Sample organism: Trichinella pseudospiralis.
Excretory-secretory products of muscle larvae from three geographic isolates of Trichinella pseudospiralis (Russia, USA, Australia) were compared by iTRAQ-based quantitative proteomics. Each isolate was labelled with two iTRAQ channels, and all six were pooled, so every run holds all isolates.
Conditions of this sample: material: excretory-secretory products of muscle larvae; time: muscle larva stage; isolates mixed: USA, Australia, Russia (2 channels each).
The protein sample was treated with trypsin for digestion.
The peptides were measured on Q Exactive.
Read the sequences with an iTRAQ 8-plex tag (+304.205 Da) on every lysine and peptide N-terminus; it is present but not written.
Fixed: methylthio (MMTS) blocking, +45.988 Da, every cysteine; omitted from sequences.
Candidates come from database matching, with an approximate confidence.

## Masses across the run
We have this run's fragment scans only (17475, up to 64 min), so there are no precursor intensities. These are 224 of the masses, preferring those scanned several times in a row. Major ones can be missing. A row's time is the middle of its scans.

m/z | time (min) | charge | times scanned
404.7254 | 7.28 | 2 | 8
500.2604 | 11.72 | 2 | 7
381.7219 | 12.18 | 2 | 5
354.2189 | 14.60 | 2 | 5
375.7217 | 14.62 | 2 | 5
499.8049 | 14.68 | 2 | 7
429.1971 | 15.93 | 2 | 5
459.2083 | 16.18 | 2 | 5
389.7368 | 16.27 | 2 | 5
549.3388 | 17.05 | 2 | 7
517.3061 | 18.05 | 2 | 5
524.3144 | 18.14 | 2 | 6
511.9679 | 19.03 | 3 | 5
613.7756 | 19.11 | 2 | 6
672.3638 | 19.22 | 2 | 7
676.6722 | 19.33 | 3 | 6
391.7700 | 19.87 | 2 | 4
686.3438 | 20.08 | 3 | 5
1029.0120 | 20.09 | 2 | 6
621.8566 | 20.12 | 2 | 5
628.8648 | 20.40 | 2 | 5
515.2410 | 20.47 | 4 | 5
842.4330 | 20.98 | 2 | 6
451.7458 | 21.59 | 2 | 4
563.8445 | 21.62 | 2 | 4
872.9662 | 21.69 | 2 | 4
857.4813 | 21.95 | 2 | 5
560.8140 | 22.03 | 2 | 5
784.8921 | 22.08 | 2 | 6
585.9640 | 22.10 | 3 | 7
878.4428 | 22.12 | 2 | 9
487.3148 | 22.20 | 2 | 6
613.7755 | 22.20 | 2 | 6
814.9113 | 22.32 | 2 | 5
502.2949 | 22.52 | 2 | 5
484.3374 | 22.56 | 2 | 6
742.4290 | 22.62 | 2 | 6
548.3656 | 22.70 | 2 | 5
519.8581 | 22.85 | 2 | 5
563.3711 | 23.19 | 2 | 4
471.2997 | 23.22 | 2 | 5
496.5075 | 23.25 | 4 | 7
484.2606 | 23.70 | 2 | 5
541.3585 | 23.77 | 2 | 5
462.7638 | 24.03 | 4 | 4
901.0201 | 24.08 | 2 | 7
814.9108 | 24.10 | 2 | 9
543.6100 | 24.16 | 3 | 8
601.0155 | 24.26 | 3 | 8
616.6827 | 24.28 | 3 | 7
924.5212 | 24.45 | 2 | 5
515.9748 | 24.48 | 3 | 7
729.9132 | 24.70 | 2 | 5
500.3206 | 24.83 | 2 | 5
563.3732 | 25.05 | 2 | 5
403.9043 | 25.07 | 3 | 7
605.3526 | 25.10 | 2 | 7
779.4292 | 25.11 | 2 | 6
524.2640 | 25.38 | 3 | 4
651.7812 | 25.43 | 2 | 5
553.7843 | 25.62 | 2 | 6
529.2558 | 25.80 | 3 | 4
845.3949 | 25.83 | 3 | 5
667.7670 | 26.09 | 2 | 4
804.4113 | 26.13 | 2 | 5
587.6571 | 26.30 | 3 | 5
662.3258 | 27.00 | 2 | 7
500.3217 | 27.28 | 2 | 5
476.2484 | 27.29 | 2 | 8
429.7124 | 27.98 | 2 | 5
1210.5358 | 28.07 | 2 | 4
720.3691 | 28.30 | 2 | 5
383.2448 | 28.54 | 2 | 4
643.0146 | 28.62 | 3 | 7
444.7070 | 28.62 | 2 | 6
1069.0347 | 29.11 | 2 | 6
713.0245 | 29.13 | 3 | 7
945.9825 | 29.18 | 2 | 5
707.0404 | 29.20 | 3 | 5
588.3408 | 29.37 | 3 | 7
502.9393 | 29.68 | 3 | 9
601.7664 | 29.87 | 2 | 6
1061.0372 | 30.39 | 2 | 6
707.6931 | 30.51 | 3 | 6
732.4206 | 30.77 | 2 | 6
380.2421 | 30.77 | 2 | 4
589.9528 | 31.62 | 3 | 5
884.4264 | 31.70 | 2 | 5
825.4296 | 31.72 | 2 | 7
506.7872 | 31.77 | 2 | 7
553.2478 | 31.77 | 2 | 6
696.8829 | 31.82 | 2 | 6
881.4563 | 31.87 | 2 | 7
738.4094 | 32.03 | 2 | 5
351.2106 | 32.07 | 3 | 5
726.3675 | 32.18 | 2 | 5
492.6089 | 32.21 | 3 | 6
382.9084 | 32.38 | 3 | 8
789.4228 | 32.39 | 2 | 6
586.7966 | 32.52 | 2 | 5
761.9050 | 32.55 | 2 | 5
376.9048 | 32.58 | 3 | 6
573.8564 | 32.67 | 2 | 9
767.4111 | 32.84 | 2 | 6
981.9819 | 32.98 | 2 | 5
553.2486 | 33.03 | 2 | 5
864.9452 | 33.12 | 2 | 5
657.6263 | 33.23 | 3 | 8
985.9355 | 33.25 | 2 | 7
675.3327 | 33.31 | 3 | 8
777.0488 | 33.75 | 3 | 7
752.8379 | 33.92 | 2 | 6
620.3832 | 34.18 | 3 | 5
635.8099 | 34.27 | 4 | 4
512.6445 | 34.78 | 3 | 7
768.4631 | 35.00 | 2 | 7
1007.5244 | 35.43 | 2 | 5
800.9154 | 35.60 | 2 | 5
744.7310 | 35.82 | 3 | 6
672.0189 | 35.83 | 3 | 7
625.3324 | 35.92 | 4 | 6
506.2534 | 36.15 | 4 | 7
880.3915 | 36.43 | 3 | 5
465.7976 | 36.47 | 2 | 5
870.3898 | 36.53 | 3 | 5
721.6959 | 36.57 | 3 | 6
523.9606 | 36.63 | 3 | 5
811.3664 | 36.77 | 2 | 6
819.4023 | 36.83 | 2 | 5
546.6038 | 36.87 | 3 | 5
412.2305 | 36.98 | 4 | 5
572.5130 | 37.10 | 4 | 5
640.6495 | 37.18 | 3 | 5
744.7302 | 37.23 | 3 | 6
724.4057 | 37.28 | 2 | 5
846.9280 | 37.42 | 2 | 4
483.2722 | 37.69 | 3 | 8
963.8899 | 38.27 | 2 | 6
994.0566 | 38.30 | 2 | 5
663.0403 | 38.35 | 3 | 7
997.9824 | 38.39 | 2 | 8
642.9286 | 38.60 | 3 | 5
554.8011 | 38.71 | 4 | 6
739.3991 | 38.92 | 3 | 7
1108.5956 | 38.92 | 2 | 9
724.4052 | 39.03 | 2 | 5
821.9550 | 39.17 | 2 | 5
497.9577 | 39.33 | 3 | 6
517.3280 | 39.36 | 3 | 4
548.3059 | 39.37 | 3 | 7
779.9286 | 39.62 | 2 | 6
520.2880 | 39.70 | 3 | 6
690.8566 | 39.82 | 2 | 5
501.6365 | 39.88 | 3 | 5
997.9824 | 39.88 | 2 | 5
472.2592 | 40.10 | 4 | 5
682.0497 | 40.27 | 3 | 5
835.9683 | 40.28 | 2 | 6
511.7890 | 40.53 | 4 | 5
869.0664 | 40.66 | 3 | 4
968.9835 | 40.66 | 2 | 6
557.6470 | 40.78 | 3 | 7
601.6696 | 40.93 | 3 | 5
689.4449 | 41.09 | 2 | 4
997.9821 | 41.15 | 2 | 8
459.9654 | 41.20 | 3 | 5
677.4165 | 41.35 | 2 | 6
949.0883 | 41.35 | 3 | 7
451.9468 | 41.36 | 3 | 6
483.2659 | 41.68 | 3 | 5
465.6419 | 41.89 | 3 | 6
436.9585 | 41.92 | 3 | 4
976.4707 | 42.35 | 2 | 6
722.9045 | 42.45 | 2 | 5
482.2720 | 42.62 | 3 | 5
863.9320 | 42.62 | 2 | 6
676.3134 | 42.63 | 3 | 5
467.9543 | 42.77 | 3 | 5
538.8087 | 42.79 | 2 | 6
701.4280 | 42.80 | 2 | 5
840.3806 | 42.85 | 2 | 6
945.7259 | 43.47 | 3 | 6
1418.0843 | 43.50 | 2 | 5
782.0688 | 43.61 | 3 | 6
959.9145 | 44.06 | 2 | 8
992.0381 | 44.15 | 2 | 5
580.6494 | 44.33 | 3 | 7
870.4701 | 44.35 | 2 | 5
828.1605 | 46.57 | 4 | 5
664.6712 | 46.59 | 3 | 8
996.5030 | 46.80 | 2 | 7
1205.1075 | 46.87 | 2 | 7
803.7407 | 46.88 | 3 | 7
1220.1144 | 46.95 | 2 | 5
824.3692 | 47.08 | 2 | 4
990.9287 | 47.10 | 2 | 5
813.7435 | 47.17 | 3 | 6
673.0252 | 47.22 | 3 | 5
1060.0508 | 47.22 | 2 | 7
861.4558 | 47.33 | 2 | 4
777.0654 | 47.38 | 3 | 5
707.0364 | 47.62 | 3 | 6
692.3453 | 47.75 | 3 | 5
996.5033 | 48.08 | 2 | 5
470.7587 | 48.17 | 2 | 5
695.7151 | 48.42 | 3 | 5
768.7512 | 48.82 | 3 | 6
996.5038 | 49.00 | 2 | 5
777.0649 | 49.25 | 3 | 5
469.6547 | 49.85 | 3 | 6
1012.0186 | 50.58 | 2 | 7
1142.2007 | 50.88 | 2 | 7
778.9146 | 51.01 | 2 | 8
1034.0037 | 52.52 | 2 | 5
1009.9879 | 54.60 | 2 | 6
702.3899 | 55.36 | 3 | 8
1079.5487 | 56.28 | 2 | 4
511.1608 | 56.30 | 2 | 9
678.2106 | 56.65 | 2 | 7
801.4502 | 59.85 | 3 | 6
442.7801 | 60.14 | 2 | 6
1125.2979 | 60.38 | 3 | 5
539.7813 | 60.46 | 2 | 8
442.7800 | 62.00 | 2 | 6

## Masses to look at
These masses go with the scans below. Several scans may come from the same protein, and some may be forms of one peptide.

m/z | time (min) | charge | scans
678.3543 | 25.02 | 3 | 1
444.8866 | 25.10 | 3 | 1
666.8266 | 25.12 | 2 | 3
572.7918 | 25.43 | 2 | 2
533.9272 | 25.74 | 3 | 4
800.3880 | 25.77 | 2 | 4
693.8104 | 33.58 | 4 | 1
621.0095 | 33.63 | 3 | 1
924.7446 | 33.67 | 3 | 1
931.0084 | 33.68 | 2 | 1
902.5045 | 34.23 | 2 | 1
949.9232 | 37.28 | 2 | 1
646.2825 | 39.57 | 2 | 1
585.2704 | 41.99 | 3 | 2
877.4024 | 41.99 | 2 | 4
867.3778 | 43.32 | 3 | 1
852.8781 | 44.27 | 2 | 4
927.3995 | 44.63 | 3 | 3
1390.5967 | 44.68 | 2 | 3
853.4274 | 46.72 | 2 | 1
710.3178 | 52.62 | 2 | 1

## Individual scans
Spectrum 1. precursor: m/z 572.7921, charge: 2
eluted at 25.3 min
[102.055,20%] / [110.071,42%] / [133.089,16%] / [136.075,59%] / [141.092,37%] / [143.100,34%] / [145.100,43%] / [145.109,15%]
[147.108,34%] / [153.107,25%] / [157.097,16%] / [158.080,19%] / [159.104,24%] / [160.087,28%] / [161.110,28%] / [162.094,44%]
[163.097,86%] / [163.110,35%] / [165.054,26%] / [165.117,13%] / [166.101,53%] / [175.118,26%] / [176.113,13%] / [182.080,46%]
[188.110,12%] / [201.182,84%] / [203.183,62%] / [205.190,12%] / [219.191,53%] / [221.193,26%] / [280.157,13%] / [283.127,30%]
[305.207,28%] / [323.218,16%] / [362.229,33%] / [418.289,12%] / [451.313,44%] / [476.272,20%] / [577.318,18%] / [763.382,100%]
Explained peaks: 182.08 y1, 283.13 y2, 362.23 b1, 476.27 b2, 577.32 b3, 763.38 b5, 136.08 imm(Y), 305.21 whole tag
Proposed peptides:
- GNTADVTY - firm, 99%
Protein: GLIPR1-like protein 1 (GLIPR1L1, A0A0V1FPM9)

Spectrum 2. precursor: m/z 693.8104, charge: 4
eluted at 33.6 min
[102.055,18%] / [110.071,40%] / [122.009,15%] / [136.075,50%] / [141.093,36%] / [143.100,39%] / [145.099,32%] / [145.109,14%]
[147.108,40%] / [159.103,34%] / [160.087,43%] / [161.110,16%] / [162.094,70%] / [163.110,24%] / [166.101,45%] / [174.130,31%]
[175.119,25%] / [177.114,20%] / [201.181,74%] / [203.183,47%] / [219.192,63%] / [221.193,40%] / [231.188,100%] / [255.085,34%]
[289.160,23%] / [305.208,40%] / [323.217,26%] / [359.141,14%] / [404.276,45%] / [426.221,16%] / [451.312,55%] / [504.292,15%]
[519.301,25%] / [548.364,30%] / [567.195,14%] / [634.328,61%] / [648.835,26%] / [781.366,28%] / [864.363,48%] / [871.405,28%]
Explained peaks: 175.12 y1, 289.16 y2, 567.20 y4, 864.36 y7, 648.84 y8++, 871.41 y13++, 404.28 b1, 519.30 b2, 634.33 b3, 781.37 b4, 102.06 imm(E), 305.21 whole tag
Proposed peptides:
- VDDM(ox)CTGEGSDKPTVCENR - firm, 99%
Protein: GLIPR1-like protein 1 (GLIPR1L1, A0A0V1FPM9)

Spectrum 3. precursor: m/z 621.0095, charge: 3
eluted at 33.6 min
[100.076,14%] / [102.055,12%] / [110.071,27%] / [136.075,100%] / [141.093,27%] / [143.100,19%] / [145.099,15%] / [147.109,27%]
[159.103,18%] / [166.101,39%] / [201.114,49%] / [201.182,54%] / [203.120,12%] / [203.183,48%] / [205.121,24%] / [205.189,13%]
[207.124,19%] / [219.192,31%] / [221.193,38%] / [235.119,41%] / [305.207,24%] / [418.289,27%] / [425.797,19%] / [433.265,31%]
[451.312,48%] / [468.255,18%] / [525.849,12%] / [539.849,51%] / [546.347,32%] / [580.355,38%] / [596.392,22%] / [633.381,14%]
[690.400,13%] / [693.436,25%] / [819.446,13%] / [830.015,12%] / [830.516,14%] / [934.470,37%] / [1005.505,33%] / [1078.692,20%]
Explained peaks: 451.31 y1, 580.36 y2, 693.44 y3, 433.27 b2, 546.35 b3, 633.38 b4, 690.40 b5, 819.45 b6, 934.47 b7, 1005.51 b8, 102.06 imm(E), 136.08 imm(Y), 305.21 whole tag
Proposed peptides:
- GALSGEDAYIEK - firm, 99%
Protein: GLIPR1-like protein 1 (GLIPR1L1, A0A0V1FPM9)

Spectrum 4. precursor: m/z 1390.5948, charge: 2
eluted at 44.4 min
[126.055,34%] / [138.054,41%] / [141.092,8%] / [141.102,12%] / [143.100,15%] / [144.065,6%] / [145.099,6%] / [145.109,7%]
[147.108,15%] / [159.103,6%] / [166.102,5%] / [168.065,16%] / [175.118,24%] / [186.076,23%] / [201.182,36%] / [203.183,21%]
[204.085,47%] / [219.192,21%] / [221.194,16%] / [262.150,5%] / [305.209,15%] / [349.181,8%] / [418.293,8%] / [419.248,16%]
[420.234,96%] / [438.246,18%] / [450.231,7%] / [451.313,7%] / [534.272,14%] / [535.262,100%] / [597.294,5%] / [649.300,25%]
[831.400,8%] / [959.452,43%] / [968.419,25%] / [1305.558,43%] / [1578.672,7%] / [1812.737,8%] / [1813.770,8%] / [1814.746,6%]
Explained peaks: 175.12 y1, 262.15 y2, 349.18 y3, 450.23 y4, 597.29 y5, 831.40 y7, 959.45 y8, 1305.56 y12, 1578.67 y15, 1812.74 y17, 420.23 b1, 535.26 b2, 649.30 b3, 968.42 b6, 305.21 whole tag
Proposed peptides:
- N(deam)N(deam)NFGDSFGTDSGSDQSFFTSSR - good, 85%
- N(deam)NN(deam)FGDSFGTDSGSDQSFFTSSR - speculative, 10%
The site of the modification is ambiguous.
Protein: GLIPR1-like protein 1 (GLIPR1L1, A0A0V1FPM9)

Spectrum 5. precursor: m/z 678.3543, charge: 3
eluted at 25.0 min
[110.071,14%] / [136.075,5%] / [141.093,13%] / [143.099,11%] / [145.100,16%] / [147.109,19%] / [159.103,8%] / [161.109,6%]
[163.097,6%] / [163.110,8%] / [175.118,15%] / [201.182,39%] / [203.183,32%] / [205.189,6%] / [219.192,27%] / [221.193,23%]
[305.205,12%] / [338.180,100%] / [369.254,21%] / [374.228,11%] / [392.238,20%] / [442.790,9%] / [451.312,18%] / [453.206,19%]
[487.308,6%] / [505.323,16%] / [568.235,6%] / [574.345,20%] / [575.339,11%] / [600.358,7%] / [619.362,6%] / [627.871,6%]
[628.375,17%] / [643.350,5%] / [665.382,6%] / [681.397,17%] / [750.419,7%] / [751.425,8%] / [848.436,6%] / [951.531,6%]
Explained peaks: 175.12 y1, 338.18 y2, 453.21 y3, 568.24 y4, 369.25 b1++, 442.79 b2++, 600.36 b5++, 848.44 b9++, 110.07 imm(H), 136.08 imm(Y)
Proposed peptides:
- KFVTDEHN(deam)N(deam)YR - firm, 99%
Protein: GLIPR1-like protein 1 (GLIPR1L1, A0A0V1FPM9)

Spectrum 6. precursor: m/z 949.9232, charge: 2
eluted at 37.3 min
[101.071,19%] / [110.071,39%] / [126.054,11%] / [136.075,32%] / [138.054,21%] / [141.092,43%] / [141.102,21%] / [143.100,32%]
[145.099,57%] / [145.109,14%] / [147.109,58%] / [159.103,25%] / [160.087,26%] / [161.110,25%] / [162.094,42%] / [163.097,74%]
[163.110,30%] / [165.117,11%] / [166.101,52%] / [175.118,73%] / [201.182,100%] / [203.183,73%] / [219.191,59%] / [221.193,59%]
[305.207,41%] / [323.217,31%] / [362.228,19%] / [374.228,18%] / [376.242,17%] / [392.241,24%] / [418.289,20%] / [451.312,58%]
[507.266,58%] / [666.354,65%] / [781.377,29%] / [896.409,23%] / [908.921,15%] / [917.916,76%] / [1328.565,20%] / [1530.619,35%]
Explained peaks: 175.12 y1, 666.35 y6, 781.38 y7, 896.41 y8, 392.24 b1, 507.27 b2, 1328.57 y12-CH4SO, 917.92 parent-CH4SO++
Proposed peptides:
- SDM(ox)FSDDDSFGSLR - good, 90%
Protein: GLIPR1-like protein 1 (GLIPR1L1, A0A0V1FPM9)

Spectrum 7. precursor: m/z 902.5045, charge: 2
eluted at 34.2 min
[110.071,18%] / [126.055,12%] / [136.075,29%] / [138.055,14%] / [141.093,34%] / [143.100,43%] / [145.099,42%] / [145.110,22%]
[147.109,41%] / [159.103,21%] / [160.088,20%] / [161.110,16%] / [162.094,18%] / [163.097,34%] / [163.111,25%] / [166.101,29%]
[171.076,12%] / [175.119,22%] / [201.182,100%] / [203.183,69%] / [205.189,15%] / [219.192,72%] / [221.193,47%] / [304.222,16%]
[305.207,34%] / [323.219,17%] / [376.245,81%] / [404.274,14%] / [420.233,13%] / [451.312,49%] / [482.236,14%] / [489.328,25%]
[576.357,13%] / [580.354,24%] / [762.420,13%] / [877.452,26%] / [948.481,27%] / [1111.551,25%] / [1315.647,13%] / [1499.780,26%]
Against scan 3, this peptide measures about 57.01 Da lighter. The peaks in common include scan 3's y1 and y2. Shifted by that mass: that scan's b2 to 376.25 (b1 here), b3 to 489.33 (b2 here), b4 to 576.36 (b3 here), b6 to 762.42 (b5 here), b7 to 877.45 (b6 here).
Explained peaks: 451.31 y1, 580.35 y2, 1315.65 y9, 376.25 b1, 489.33 b2, 576.36 b3, 762.42 b5, 877.45 b6, 948.48 b7, 1111.55 b8, 136.08 imm(Y), 305.21 whole tag
Proposed peptides:
- ALSGEDAYIEK - firm, 99%
Protein: GLIPR1-like protein 1 (GLIPR1L1, A0A0V1FPM9)

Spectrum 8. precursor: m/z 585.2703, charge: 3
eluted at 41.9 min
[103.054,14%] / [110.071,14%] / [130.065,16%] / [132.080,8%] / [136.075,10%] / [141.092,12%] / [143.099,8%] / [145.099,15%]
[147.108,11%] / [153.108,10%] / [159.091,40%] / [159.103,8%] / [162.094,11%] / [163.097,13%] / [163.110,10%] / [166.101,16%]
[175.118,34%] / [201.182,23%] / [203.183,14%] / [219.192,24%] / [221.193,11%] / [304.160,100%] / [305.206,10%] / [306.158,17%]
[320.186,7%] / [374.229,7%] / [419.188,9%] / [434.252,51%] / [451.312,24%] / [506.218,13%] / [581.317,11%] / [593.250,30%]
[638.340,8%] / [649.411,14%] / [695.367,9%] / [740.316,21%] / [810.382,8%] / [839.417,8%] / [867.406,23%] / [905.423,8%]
Explained peaks: 175.12 y1, 304.16 y2, 419.19 y3, 506.22 y4, 593.25 y5, 740.32 y6, 434.25 b1, 581.32 b2, 638.34 b3, 695.37 b4, 810.38 b5, 867.41 b6, 839.42 a6
Proposed peptides:
- EFGGN(deam)GFFSSN(deam)ER - firm, 98%
Protein: GLIPR1-like protein 1 (GLIPR1L1, A0A0V1FPM9)

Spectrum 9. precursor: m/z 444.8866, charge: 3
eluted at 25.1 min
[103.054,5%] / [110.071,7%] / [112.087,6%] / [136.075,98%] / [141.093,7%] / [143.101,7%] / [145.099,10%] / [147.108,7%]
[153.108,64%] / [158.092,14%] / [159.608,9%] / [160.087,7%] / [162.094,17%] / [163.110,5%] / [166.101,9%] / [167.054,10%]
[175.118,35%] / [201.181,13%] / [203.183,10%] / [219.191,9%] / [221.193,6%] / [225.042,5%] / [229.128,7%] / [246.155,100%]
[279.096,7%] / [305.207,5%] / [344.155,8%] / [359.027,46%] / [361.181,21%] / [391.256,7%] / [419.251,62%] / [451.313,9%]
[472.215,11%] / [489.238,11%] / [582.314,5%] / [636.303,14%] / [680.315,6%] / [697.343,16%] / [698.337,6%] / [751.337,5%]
Explained peaks: 175.12 y1, 246.16 y2, 361.18 y3, 489.24 y4, 636.30 y5, 751.34 y6, 419.25 b1, 582.31 b2, 697.34 b3, 158.09 y1-NH3, 229.13 y2-NH3, 344.16 y3-NH3, 472.22 y4-NH3, 680.32 b3-NH3, 391.26 a1, 279.10 internal-YD, 112.09 imm(R-NH3), 136.08 imm(Y)
Proposed peptides:
- NYDFQN(deam)AR - firm, 99%
Protein: GLIPR1-like protein 1 (GLIPR1L1, A0A0V1FPM9)

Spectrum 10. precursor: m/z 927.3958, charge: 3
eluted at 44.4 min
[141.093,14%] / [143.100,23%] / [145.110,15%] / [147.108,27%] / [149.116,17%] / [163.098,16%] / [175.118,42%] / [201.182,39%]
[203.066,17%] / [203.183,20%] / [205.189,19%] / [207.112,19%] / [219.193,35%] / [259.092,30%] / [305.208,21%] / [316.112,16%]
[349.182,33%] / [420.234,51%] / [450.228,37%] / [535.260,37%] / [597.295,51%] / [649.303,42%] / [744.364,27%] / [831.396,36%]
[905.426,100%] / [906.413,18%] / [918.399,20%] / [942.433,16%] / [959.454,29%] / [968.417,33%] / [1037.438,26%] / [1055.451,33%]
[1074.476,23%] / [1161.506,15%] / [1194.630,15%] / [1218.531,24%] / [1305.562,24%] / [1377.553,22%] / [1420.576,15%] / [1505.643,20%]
The same neutral mass as scan 4, in a different charge state and at about the same time. Shared peaks include scan 4's b6, y1, y3, y4, y5, y7, y8 and y12.
Explained peaks: 175.12 y1, 349.18 y3, 450.23 y4, 597.30 y5, 744.36 y6, 831.40 y7, 959.45 y8, 1074.48 y9, 1161.51 y10, 1218.53 y11, 1305.56 y12, 1420.58 y13, 420.23 b1, 535.26 b2, 649.30 b3, 968.42 b6, 1055.45 b7, 942.43 y8-NH3, 1037.44 b7-H2O, 203.07 internal-DS, 305.21 whole tag
Proposed peptides:
- N(deam)N(deam)NFGDSFGTDSGSDQSFFTSSR - good, 95%
- N(deam)NN(deam)FGDSFGTDSGSDQSFFTSSR - speculative, 5%
The site of the modification is ambiguous.
Protein: GLIPR1-like protein 1 (GLIPR1L1, A0A0V1FPM9)

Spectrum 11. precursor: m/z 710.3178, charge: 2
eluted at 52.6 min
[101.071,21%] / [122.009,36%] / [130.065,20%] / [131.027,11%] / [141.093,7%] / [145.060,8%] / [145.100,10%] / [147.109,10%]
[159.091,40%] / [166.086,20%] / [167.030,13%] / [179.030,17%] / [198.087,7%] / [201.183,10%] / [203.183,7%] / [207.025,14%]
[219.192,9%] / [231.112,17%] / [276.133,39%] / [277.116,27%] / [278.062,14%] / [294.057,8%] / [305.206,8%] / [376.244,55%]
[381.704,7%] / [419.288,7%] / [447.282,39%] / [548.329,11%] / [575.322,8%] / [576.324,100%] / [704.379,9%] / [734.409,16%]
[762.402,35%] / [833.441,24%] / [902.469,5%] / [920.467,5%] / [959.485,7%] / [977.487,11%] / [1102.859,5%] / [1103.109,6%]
Explained peaks: 166.09 y1, 376.24 b1, 447.28 b2, 576.32 b3, 762.40 b4, 833.44 b5, 920.47 b6, 977.49 b7, 276.13 y2-H2O, 277.12 y2-NH3, 902.47 b6-H2O, 959.49 b7-H2O, 419.29 a2, 548.33 a3, 734.41 a4, 145.06 internal-SG, 179.03 internal-GC-CO, 207.03 internal-GC, 278.06 internal-CQ, 294.06 internal-SGC, 101.07 imm(Q), 159.09 imm(W)
Proposed peptides:
- AAEWASGCQF - firm, 99%
Protein: GLIPR1-like protein 1 (GLIPR1L1, A0A0V1FPM9)

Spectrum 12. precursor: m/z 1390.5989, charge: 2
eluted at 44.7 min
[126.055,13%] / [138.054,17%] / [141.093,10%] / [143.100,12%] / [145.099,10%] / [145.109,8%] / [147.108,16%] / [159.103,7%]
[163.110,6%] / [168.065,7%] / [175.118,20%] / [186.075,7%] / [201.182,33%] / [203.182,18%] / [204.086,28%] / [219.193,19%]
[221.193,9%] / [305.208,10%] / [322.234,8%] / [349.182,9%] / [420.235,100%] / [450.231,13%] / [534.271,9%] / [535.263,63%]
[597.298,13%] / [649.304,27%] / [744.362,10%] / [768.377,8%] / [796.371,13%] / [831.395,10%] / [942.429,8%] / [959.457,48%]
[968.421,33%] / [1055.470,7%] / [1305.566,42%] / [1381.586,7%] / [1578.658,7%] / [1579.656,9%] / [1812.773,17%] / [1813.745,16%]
Same precursor as scan 4 and at about the same time. Shared peaks include that scan's y3, y4, y5, y7, y8, y12, y15 and y17.
Explained peaks: 175.12 y1, 349.18 y3, 450.23 y4, 597.30 y5, 744.36 y6, 831.40 y7, 959.46 y8, 1305.57 y12, 1578.66 y15, 1812.77 y17, 420.24 b1, 535.26 b2, 649.30 b3, 796.37 b4, 968.42 b6, 1055.47 b7, 942.43 y8-NH3, 768.38 a4, 1381.59 parent-H2O++, 1579.66 y15 isotope
Proposed peptides:
- N(deam)N(deam)NFGDSFGTDSGSDQSFFTSSR - good, 90%
- N(deam)NN(deam)FGDSFGTDSGSDQSFFTSSR - speculative, 10%
The site of the modification is ambiguous.
Protein: GLIPR1-like protein 1 (GLIPR1L1, A0A0V1FPM9)

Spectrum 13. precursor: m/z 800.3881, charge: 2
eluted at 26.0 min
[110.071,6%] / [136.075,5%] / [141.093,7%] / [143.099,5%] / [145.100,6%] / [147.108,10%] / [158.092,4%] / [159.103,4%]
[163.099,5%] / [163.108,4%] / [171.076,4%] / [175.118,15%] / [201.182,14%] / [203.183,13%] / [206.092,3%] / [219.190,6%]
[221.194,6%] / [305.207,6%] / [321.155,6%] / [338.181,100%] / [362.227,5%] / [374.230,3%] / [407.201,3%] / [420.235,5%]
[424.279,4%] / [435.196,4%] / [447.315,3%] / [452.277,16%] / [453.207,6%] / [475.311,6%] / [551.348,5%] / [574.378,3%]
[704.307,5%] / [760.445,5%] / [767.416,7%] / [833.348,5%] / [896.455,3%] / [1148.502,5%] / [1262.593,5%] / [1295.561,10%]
Against scan 5, this peptide measures about 433.28 Da lighter. Shared peaks include scan 5's y1, y2 and y3.
Explained peaks: 175.12 y1, 338.18 y2, 453.21 y3, 704.31 y5, 833.35 y6, 1148.50 y9, 452.28 b1, 551.35 b2, 767.42 b4, 896.46 b5, 1262.59 b8, 158.09 y1-NH3, 321.16 y2-NH3, 435.20 y3-H2O, 424.28 a1, 110.07 imm(H), 136.08 imm(Y)
Proposed peptides:
- FVTDEHNN(deam)YR - firm, 99%
Protein: GLIPR1-like protein 1 (GLIPR1L1, A0A0V1FPM9)

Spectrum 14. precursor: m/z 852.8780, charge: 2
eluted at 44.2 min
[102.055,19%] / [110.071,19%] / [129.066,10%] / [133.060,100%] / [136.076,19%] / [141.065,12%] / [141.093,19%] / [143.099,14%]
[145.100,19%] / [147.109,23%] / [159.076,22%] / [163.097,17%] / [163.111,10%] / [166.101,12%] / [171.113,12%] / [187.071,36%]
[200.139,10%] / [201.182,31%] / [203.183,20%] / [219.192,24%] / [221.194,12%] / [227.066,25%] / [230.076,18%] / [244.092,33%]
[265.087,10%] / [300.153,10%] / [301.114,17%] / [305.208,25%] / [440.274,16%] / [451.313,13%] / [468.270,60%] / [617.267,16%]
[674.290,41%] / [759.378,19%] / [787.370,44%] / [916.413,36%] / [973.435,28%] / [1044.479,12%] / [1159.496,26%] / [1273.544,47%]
Explained peaks: 133.06 y1, 468.27 b1, 617.27 b2, 674.29 b3, 787.37 b4, 916.41 b5, 973.44 b6, 1044.48 b7, 1159.50 b8, 1273.54 b9, 244.09 y2-H2O, 301.11 y3-H2O, 440.27 a1, 759.38 a4, 129.07 internal-GA, 159.08 internal-EG-CO, 171.11 internal-GL, 187.07 internal-EG, 230.08 internal-DN, 300.15 internal-GLE, 102.06 imm(E), 136.08 imm(Y), 305.21 whole tag
Proposed peptides:
- YCGLEGADNIGEN - firm, 99%
Protein: GLIPR1-like protein 1 (GLIPR1L1, A0A0V1FPM9)

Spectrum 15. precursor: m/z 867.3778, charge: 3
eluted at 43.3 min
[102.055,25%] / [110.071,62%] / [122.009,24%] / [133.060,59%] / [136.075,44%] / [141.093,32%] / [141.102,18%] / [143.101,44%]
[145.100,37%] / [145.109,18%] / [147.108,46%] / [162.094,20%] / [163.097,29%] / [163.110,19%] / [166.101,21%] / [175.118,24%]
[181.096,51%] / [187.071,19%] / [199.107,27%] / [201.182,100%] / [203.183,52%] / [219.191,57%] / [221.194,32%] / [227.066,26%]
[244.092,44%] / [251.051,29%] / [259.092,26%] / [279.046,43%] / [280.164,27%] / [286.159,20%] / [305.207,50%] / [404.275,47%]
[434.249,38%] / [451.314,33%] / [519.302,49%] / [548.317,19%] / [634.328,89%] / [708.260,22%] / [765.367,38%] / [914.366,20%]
Against scan 2, this peptide measures about 172.10 Da lighter. Recurring here: scan 2's b1, b2 and b3.
Explained peaks: 133.06 y1, 708.26 y6, 404.28 b1, 519.30 b2, 634.33 b3, 765.37 b4, 914.37 b5, 244.09 y2-H2O, 102.06 imm(E), 305.21 whole tag
Proposed peptides:
- VDDMCTGEGSDKPTVCEN - good, 90%
Protein: GLIPR1-like protein 1 (GLIPR1L1, A0A0V1FPM9)

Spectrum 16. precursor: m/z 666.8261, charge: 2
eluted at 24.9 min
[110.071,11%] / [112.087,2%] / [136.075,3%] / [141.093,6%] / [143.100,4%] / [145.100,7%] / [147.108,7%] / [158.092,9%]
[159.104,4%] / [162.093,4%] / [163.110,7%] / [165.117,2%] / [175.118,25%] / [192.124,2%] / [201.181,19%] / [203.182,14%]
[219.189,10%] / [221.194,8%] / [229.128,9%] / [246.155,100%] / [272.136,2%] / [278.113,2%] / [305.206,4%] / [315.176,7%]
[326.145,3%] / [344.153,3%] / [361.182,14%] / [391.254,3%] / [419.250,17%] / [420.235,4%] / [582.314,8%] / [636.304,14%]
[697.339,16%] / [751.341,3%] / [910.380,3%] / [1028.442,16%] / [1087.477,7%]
Same neutral mass as scan 9, at another charge and at about the same time. Shared peaks include scan 9's b1, b2, b3, y1, y2, y3, y5 and y6.
Explained peaks: 175.12 y1, 246.16 y2, 361.18 y3, 636.30 y5, 751.34 y6, 419.25 b1, 582.31 b2, 697.34 b3, 1087.48 b6, 158.09 y1-NH3, 229.13 y2-NH3, 344.15 y3-NH3, 391.25 a1, 112.09 imm(R-NH3), 136.08 imm(Y)
Proposed peptides:
- NYDFQN(deam)AR - firm, 99%
Protein: GLIPR1-like protein 1 (GLIPR1L1, A0A0V1FPM9)

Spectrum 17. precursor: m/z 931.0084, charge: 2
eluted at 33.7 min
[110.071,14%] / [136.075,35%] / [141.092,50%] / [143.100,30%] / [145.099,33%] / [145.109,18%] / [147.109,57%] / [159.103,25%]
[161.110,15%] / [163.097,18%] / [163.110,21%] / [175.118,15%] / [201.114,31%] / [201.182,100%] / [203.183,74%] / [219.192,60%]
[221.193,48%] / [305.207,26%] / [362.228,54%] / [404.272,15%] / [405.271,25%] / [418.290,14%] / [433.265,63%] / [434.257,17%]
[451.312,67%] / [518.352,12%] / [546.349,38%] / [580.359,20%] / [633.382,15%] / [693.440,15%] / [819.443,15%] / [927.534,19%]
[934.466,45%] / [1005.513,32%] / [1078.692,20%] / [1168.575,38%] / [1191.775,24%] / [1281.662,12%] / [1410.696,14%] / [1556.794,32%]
Same neutral mass as scan 3, in a different charge state and at about the same time. The peaks in common include that scan's b3, b4, b6, b7, b8, y1, y2 and y3.
Explained peaks: 451.31 y1, 580.36 y2, 693.44 y3, 927.53 y5, 362.23 b1, 433.27 b2, 546.35 b3, 633.38 b4, 819.44 b6, 934.47 b7, 1005.51 b8, 1168.58 b9, 1281.66 b10, 1410.70 b11, 405.27 a2, 518.35 a3, 136.08 imm(Y), 305.21 whole tag
Proposed peptides:
- GALSGEDAYIEK - firm, 99%
Protein: GLIPR1-like protein 1 (GLIPR1L1, A0A0V1FPM9)

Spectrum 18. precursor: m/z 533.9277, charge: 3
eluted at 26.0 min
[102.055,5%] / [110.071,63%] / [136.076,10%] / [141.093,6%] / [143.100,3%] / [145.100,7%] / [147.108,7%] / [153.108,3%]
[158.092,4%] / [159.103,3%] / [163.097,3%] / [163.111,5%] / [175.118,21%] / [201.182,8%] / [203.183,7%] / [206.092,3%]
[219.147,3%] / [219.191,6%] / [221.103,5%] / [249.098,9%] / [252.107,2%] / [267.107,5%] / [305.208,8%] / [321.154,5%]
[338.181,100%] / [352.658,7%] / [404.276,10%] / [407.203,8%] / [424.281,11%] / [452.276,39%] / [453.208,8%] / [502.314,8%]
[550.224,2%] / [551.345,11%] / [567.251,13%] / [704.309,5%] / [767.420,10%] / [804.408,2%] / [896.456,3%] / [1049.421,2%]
The same neutral mass as scan 13, at another charge and at about the same time. Recurring here: that scan's b1, b2, b4, b5, y1, y2, y3 and y5.
Explained peaks: 175.12 y1, 338.18 y2, 453.21 y3, 567.25 y4, 704.31 y5, 352.66 y5++, 1049.42 y8, 452.28 b1, 551.35 b2, 767.42 b4, 896.46 b5, 158.09 y1-NH3, 321.15 y2-NH3, 550.22 y4-NH3, 424.28 a1, 249.10 internal-EH-H2O, 252.11 internal-HN, 267.11 internal-EH, 102.06 imm(E), 110.07 imm(H), 136.08 imm(Y)
Proposed peptides:
- FVTDEHNN(deam)YR - firm, 99%
Protein: GLIPR1-like protein 1 (GLIPR1L1, A0A0V1FPM9)

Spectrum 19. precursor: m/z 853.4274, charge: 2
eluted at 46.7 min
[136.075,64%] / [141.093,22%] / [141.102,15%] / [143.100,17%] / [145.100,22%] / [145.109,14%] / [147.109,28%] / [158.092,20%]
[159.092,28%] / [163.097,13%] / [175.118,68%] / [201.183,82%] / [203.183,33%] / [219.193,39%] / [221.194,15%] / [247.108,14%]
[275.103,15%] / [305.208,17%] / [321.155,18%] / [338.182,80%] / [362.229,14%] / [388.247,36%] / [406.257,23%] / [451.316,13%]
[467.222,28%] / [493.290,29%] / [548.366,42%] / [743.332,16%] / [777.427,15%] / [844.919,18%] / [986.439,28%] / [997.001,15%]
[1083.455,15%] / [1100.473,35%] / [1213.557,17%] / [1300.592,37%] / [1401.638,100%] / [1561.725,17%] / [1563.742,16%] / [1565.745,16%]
Explained peaks: 175.12 y1, 338.18 y2, 467.22 y3, 743.33 y5, 986.44 y7, 1100.47 y8, 1213.56 y9, 1300.59 y10, 406.26 b1, 493.29 b2, 777.43 b5, 158.09 y1-NH3, 321.16 y2-NH3, 1083.46 y8-NH3, 844.92 parent-NH3++, 136.08 imm(Y), 159.09 imm(W)
Proposed peptides:
- TSINGWFEEYR - firm, 99%
Protein: GLIPR1-like protein 1 (GLIPR1L1, A0A0V1FPM9)

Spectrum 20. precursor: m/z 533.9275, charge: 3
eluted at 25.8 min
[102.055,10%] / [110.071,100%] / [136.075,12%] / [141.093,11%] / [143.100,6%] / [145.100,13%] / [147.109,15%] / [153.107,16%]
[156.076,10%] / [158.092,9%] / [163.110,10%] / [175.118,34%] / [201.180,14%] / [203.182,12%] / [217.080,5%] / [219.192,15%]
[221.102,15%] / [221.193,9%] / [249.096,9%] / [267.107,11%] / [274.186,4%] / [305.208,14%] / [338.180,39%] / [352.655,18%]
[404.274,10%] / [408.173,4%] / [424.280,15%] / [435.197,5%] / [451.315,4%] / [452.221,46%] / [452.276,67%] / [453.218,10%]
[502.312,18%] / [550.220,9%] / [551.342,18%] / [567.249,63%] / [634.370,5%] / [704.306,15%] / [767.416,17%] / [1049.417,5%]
The same precursor as scan 18 and at about the same time. A modification may sit on another residue here, which would move the fragments between the two sites. Recurring here: that scan's b2, b4, y1, y2, y4, y5, y5++ and y8.
Explained peaks: 175.12 y1, 338.18 y2, 452.22 y3, 567.25 y4, 704.31 y5, 352.66 y5++, 1049.42 y8, 452.28 b1, 551.34 b2, 767.42 b4, 158.09 y1-NH3, 435.20 y3-NH3, 550.22 y4-NH3, 408.17 y6-H2O++, 634.37 b3-H2O, 424.28 a1, 217.08 internal-TD, 249.10 internal-EH-H2O, 267.11 internal-EH, 102.06 imm(E), 110.07 imm(H), 136.08 imm(Y), 305.21 whole tag
Proposed peptides:
- FVTDEHN(deam)NYR - good, 95%
Protein: GLIPR1-like protein 1 (GLIPR1L1, A0A0V1FPM9)

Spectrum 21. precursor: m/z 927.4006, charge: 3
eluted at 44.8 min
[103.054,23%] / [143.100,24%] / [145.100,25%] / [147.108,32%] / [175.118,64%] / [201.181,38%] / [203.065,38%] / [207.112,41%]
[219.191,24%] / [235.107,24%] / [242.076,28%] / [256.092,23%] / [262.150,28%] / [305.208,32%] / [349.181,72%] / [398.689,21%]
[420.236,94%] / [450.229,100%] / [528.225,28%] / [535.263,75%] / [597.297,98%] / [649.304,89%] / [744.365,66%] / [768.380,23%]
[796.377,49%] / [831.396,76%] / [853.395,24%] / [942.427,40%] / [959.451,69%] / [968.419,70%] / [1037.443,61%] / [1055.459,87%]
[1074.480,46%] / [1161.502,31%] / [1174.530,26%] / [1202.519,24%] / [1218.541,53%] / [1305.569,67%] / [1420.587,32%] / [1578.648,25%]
The same neutral mass as scan 12, in a different charge state and at about the same time. Shared peaks include scan 12's y3, y4, y5, y6, y7, y8, y12 and y15.
Explained peaks: 175.12 y1, 262.15 y2, 349.18 y3, 450.23 y4, 597.30 y5, 744.37 y6, 831.40 y7, 959.45 y8, 1074.48 y9, 1161.50 y10, 1218.54 y11, 1305.57 y12, 1420.59 y13, 1578.65 y15, 420.24 b1, 535.26 b2, 649.30 b3, 796.38 b4, 853.40 b5, 968.42 b6, 1055.46 b7, 1202.52 b8, 942.43 y8-NH3, 1037.44 b7-H2O, 768.38 a4, 1174.53 a8, 203.07 internal-DS, 207.11 internal-SF-CO, 235.11 internal-SF
Proposed peptides:
- N(deam)N(deam)NFGDSFGTDSGSDQSFFTSSR - good, 95%
Protein: GLIPR1-like protein 1 (GLIPR1L1, A0A0V1FPM9)

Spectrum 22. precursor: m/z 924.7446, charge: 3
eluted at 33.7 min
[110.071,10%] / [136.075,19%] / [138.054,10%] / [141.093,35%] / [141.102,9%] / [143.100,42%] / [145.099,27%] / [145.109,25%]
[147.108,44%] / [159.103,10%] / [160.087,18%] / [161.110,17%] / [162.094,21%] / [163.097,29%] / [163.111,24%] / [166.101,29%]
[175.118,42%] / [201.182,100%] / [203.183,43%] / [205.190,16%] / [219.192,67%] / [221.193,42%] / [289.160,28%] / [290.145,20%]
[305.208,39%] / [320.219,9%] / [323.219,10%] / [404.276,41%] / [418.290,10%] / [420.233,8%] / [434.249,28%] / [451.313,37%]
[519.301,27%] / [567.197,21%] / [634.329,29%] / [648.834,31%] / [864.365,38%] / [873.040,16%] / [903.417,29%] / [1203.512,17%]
The same neutral mass as scan 2, at another charge and at about the same time. Recurring here: scan 2's b1, b2, b3, y1, y2, y4, y7 and y8++.
Explained peaks: 175.12 y1, 289.16 y2, 567.20 y4, 864.37 y7, 648.83 y8++, 404.28 b1, 519.30 b2, 634.33 b3, 305.21 whole tag
Proposed peptides:
- VDDM(ox)CTGEGSDKPTVCENR - good, 90%
Protein: GLIPR1-like protein 1 (GLIPR1L1, A0A0V1FPM9)

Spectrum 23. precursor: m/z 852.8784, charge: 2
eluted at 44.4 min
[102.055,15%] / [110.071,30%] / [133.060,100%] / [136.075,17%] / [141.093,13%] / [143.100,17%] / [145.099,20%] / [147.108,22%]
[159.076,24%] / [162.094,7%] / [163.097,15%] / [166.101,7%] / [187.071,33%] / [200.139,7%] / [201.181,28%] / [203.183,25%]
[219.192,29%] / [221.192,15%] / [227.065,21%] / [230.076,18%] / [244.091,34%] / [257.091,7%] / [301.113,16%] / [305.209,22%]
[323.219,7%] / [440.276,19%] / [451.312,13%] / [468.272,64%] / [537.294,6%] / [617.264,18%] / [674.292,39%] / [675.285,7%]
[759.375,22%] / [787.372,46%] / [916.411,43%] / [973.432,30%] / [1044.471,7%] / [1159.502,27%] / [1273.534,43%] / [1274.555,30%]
Same precursor as scan 14 and at about the same time. Shared peaks include scan 14's b3, b4, b5, b6, b7, b8, b9 and y1.
Explained peaks: 133.06 y1, 468.27 b1, 617.26 b2, 674.29 b3, 787.37 b4, 916.41 b5, 973.43 b6, 1044.47 b7, 1159.50 b8, 1273.53 b9, 244.09 y2-H2O, 301.11 y3-H2O, 440.28 a1, 759.38 a4, 159.08 internal-EG-CO, 187.07 internal-EG, 230.08 internal-DN, 102.06 imm(E), 136.08 imm(Y), 305.21 whole tag
Proposed peptides:
- YCGLEGADNIGEN - firm, 99%
Protein: GLIPR1-like protein 1 (GLIPR1L1, A0A0V1FPM9)

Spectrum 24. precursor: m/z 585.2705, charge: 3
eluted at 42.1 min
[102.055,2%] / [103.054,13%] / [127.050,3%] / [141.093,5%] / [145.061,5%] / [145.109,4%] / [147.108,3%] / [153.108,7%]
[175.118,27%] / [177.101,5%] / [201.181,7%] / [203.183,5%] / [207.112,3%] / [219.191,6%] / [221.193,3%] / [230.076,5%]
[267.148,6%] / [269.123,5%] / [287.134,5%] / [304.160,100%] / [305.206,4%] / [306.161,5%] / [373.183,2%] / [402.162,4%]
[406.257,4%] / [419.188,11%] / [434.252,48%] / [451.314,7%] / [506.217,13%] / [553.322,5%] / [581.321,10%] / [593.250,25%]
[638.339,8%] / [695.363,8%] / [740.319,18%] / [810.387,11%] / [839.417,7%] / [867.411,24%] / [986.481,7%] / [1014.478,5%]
The same precursor as scan 8 and at about the same time. Shared peaks include that scan's b5, b6, y1, y2, y3, y4, y5 and y6.
Explained peaks: 175.12 y1, 304.16 y2, 419.19 y3, 506.22 y4, 593.25 y5, 740.32 y6, 434.25 b1, 581.32 b2, 638.34 b3, 695.36 b4, 810.39 b5, 867.41 b6, 1014.48 b7, 287.13 y2-NH3, 402.16 y3-NH3, 406.26 a1, 553.32 a2, 839.42 a6, 986.48 a7, 230.08 internal-GGN(deam), 102.06 imm(E)
Proposed peptides:
- EFGGN(deam)GFFSSN(deam)ER - firm, 99%
Protein: GLIPR1-like protein 1 (GLIPR1L1, A0A0V1FPM9)

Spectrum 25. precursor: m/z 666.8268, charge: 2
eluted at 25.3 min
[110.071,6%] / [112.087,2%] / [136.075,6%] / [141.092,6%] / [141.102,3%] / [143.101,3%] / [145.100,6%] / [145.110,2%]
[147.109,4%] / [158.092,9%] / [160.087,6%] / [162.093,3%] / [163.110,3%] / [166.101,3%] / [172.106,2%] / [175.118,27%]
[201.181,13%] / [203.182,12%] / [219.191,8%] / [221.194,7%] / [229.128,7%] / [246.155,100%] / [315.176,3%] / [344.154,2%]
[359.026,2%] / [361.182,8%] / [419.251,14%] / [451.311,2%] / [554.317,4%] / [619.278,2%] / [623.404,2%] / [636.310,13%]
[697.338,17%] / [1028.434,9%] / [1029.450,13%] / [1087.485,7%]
Same neutral mass as scan 9, at another charge and at about the same time. Shared peaks include scan 9's b1, b3, y1, y2, y3 and y5.
Explained peaks: 175.12 y1, 246.16 y2, 361.18 y3, 636.31 y5, 419.25 b1, 697.34 b3, 1087.49 b6, 158.09 y1-NH3, 229.13 y2-NH3, 344.15 y3-NH3, 619.28 y5-NH3, 554.32 a2, 112.09 imm(R-NH3), 136.08 imm(Y)
Proposed peptides:
- NYDFQN(deam)AR - firm, 99%
Protein: GLIPR1-like protein 1 (GLIPR1L1, A0A0V1FPM9)

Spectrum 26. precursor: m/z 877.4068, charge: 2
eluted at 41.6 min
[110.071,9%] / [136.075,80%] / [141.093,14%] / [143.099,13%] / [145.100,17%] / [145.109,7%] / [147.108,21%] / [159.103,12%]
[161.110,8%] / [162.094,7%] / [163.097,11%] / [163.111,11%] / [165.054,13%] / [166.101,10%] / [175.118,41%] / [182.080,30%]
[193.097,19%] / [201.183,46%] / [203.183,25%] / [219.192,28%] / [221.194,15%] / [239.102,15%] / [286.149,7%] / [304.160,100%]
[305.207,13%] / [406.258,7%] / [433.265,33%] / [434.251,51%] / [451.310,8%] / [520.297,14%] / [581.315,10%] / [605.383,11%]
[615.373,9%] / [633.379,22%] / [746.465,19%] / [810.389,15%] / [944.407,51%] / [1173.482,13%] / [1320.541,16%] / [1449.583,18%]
Explained peaks: 175.12 y1, 304.16 y2, 944.41 y8, 1173.48 y11, 1320.54 y12, 434.25 b1, 581.32 b2, 810.39 b5, 286.15 y2-H2O, 406.26 a1
Proposed peptides:
- EFGGN(deam)GFFSSN(deam)ER - tentative, 45%
Protein: GLIPR1-like protein 1 (GLIPR1L1, A0A0V1FPM9), if the peptide is right

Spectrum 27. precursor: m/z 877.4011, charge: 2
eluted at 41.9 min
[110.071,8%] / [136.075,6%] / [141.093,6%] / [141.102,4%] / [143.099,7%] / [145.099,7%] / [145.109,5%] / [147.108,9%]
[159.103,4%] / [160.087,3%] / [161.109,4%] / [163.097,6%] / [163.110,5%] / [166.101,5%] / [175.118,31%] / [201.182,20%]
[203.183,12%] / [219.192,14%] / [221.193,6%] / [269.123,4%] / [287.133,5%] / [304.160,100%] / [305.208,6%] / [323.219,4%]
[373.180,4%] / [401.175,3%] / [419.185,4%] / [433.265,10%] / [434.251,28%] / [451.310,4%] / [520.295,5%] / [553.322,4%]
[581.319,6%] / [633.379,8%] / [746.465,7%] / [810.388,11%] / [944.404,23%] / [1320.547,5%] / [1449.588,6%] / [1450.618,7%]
Same neutral mass as scan 8, at another charge and at about the same time. The peaks in common include that scan's b1, b2, b5, y1, y2 and y3.
Explained peaks: 175.12 y1, 304.16 y2, 419.19 y3, 944.40 y8, 1320.55 y12, 434.25 b1, 581.32 b2, 810.39 b5, 1450.62 b11, 287.13 y2-NH3, 401.18 y3-H2O, 553.32 a2, 305.21 whole tag
Proposed peptides:
- EFGGN(deam)GFFSSN(deam)ER - firm, 98%
Protein: GLIPR1-like protein 1 (GLIPR1L1, A0A0V1FPM9)

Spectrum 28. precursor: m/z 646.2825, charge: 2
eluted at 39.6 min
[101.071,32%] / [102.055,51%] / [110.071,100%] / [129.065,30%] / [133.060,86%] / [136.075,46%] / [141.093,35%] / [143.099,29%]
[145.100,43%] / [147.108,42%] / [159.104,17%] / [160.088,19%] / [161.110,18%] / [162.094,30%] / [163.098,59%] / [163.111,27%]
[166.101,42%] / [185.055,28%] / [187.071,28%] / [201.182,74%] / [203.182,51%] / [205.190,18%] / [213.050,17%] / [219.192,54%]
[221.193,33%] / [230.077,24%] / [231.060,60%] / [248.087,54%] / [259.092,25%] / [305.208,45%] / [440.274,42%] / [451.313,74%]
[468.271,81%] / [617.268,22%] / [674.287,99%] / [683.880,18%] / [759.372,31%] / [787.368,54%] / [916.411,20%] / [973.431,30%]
Against scan 14, this peptide measures about 413.19 Da lighter. The peaks in common include scan 14's b1, b2, b3, b4, b5, b6 and y1.
Explained peaks: 133.06 y1, 248.09 y2, 468.27 b1, 617.27 b2, 674.29 b3, 787.37 b4, 916.41 b5, 973.43 b6, 230.08 y2-H2O, 231.06 y2-NH3, 440.27 a1, 759.37 a4, 102.06 imm(E), 136.08 imm(Y), 305.21 whole tag
Proposed peptides:
- YCGLEGADN - firm, 99%
Protein: GLIPR1-like protein 1 (GLIPR1L1, A0A0V1FPM9)

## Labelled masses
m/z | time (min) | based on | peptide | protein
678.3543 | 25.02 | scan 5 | KFVTDEHN(deam)N(deam)YR | GLIPR1L1
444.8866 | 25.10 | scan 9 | NYDFQN(deam)AR | GLIPR1L1
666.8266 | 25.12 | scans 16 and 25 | NYDFQN(deam)AR | GLIPR1L1
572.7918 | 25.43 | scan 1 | GNTADVTY | GLIPR1L1
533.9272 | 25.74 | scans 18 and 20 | FVTDEHNN(deam)YR | GLIPR1L1
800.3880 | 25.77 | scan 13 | FVTDEHNN(deam)YR | GLIPR1L1
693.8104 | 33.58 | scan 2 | VDDM(ox)CTGEGSDKPTVCENR | GLIPR1L1
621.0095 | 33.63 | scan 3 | GALSGEDAYIEK | GLIPR1L1
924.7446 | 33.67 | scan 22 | VDDM(ox)CTGEGSDKPTVCENR | GLIPR1L1
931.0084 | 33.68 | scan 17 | GALSGEDAYIEK | GLIPR1L1
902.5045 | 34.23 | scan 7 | ALSGEDAYIEK | GLIPR1L1
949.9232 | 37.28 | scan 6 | SDM(ox)FSDDDSFGSLR | GLIPR1L1
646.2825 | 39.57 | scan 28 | YCGLEGADN | GLIPR1L1
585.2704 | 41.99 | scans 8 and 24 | EFGGN(deam)GFFSSN(deam)ER | GLIPR1L1
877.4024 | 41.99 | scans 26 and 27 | EFGGN(deam)GFFSSN(deam)ER | GLIPR1L1
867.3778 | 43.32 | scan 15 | VDDMCTGEGSDKPTVCEN | GLIPR1L1
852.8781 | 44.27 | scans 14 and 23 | YCGLEGADNIGEN | GLIPR1L1
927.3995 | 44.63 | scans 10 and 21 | N(deam)N(deam)NFGDSFGTDSGSDQSFFTSSR | GLIPR1L1
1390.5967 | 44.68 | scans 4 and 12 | N(deam)N(deam)NFGDSFGTDSGSDQSFFTSSR (site uncertain) | GLIPR1L1
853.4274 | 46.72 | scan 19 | TSINGWFEEYR | GLIPR1L1
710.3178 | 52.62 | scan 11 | AAEWASGCQF | GLIPR1L1

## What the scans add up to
- Scans 1, 2, 3, 4, 5, 6, 7, 8, 9, 10, 11, 12, 13, 14, 15, 16, 17, 18, 19, 20, 21, 22, 23, 24, 25, 27 and 28: 15 peptides of GLIPR1-like protein 1 (GLIPR1L1, A0A0V1FPM9). These scans cover residues 108-121, 127-149, 154-166, 176-183, 206-216, 246-255, 263-275, 283-294, 297-315 and 389-407 of its 443 residues. Scan 26 may belong here too.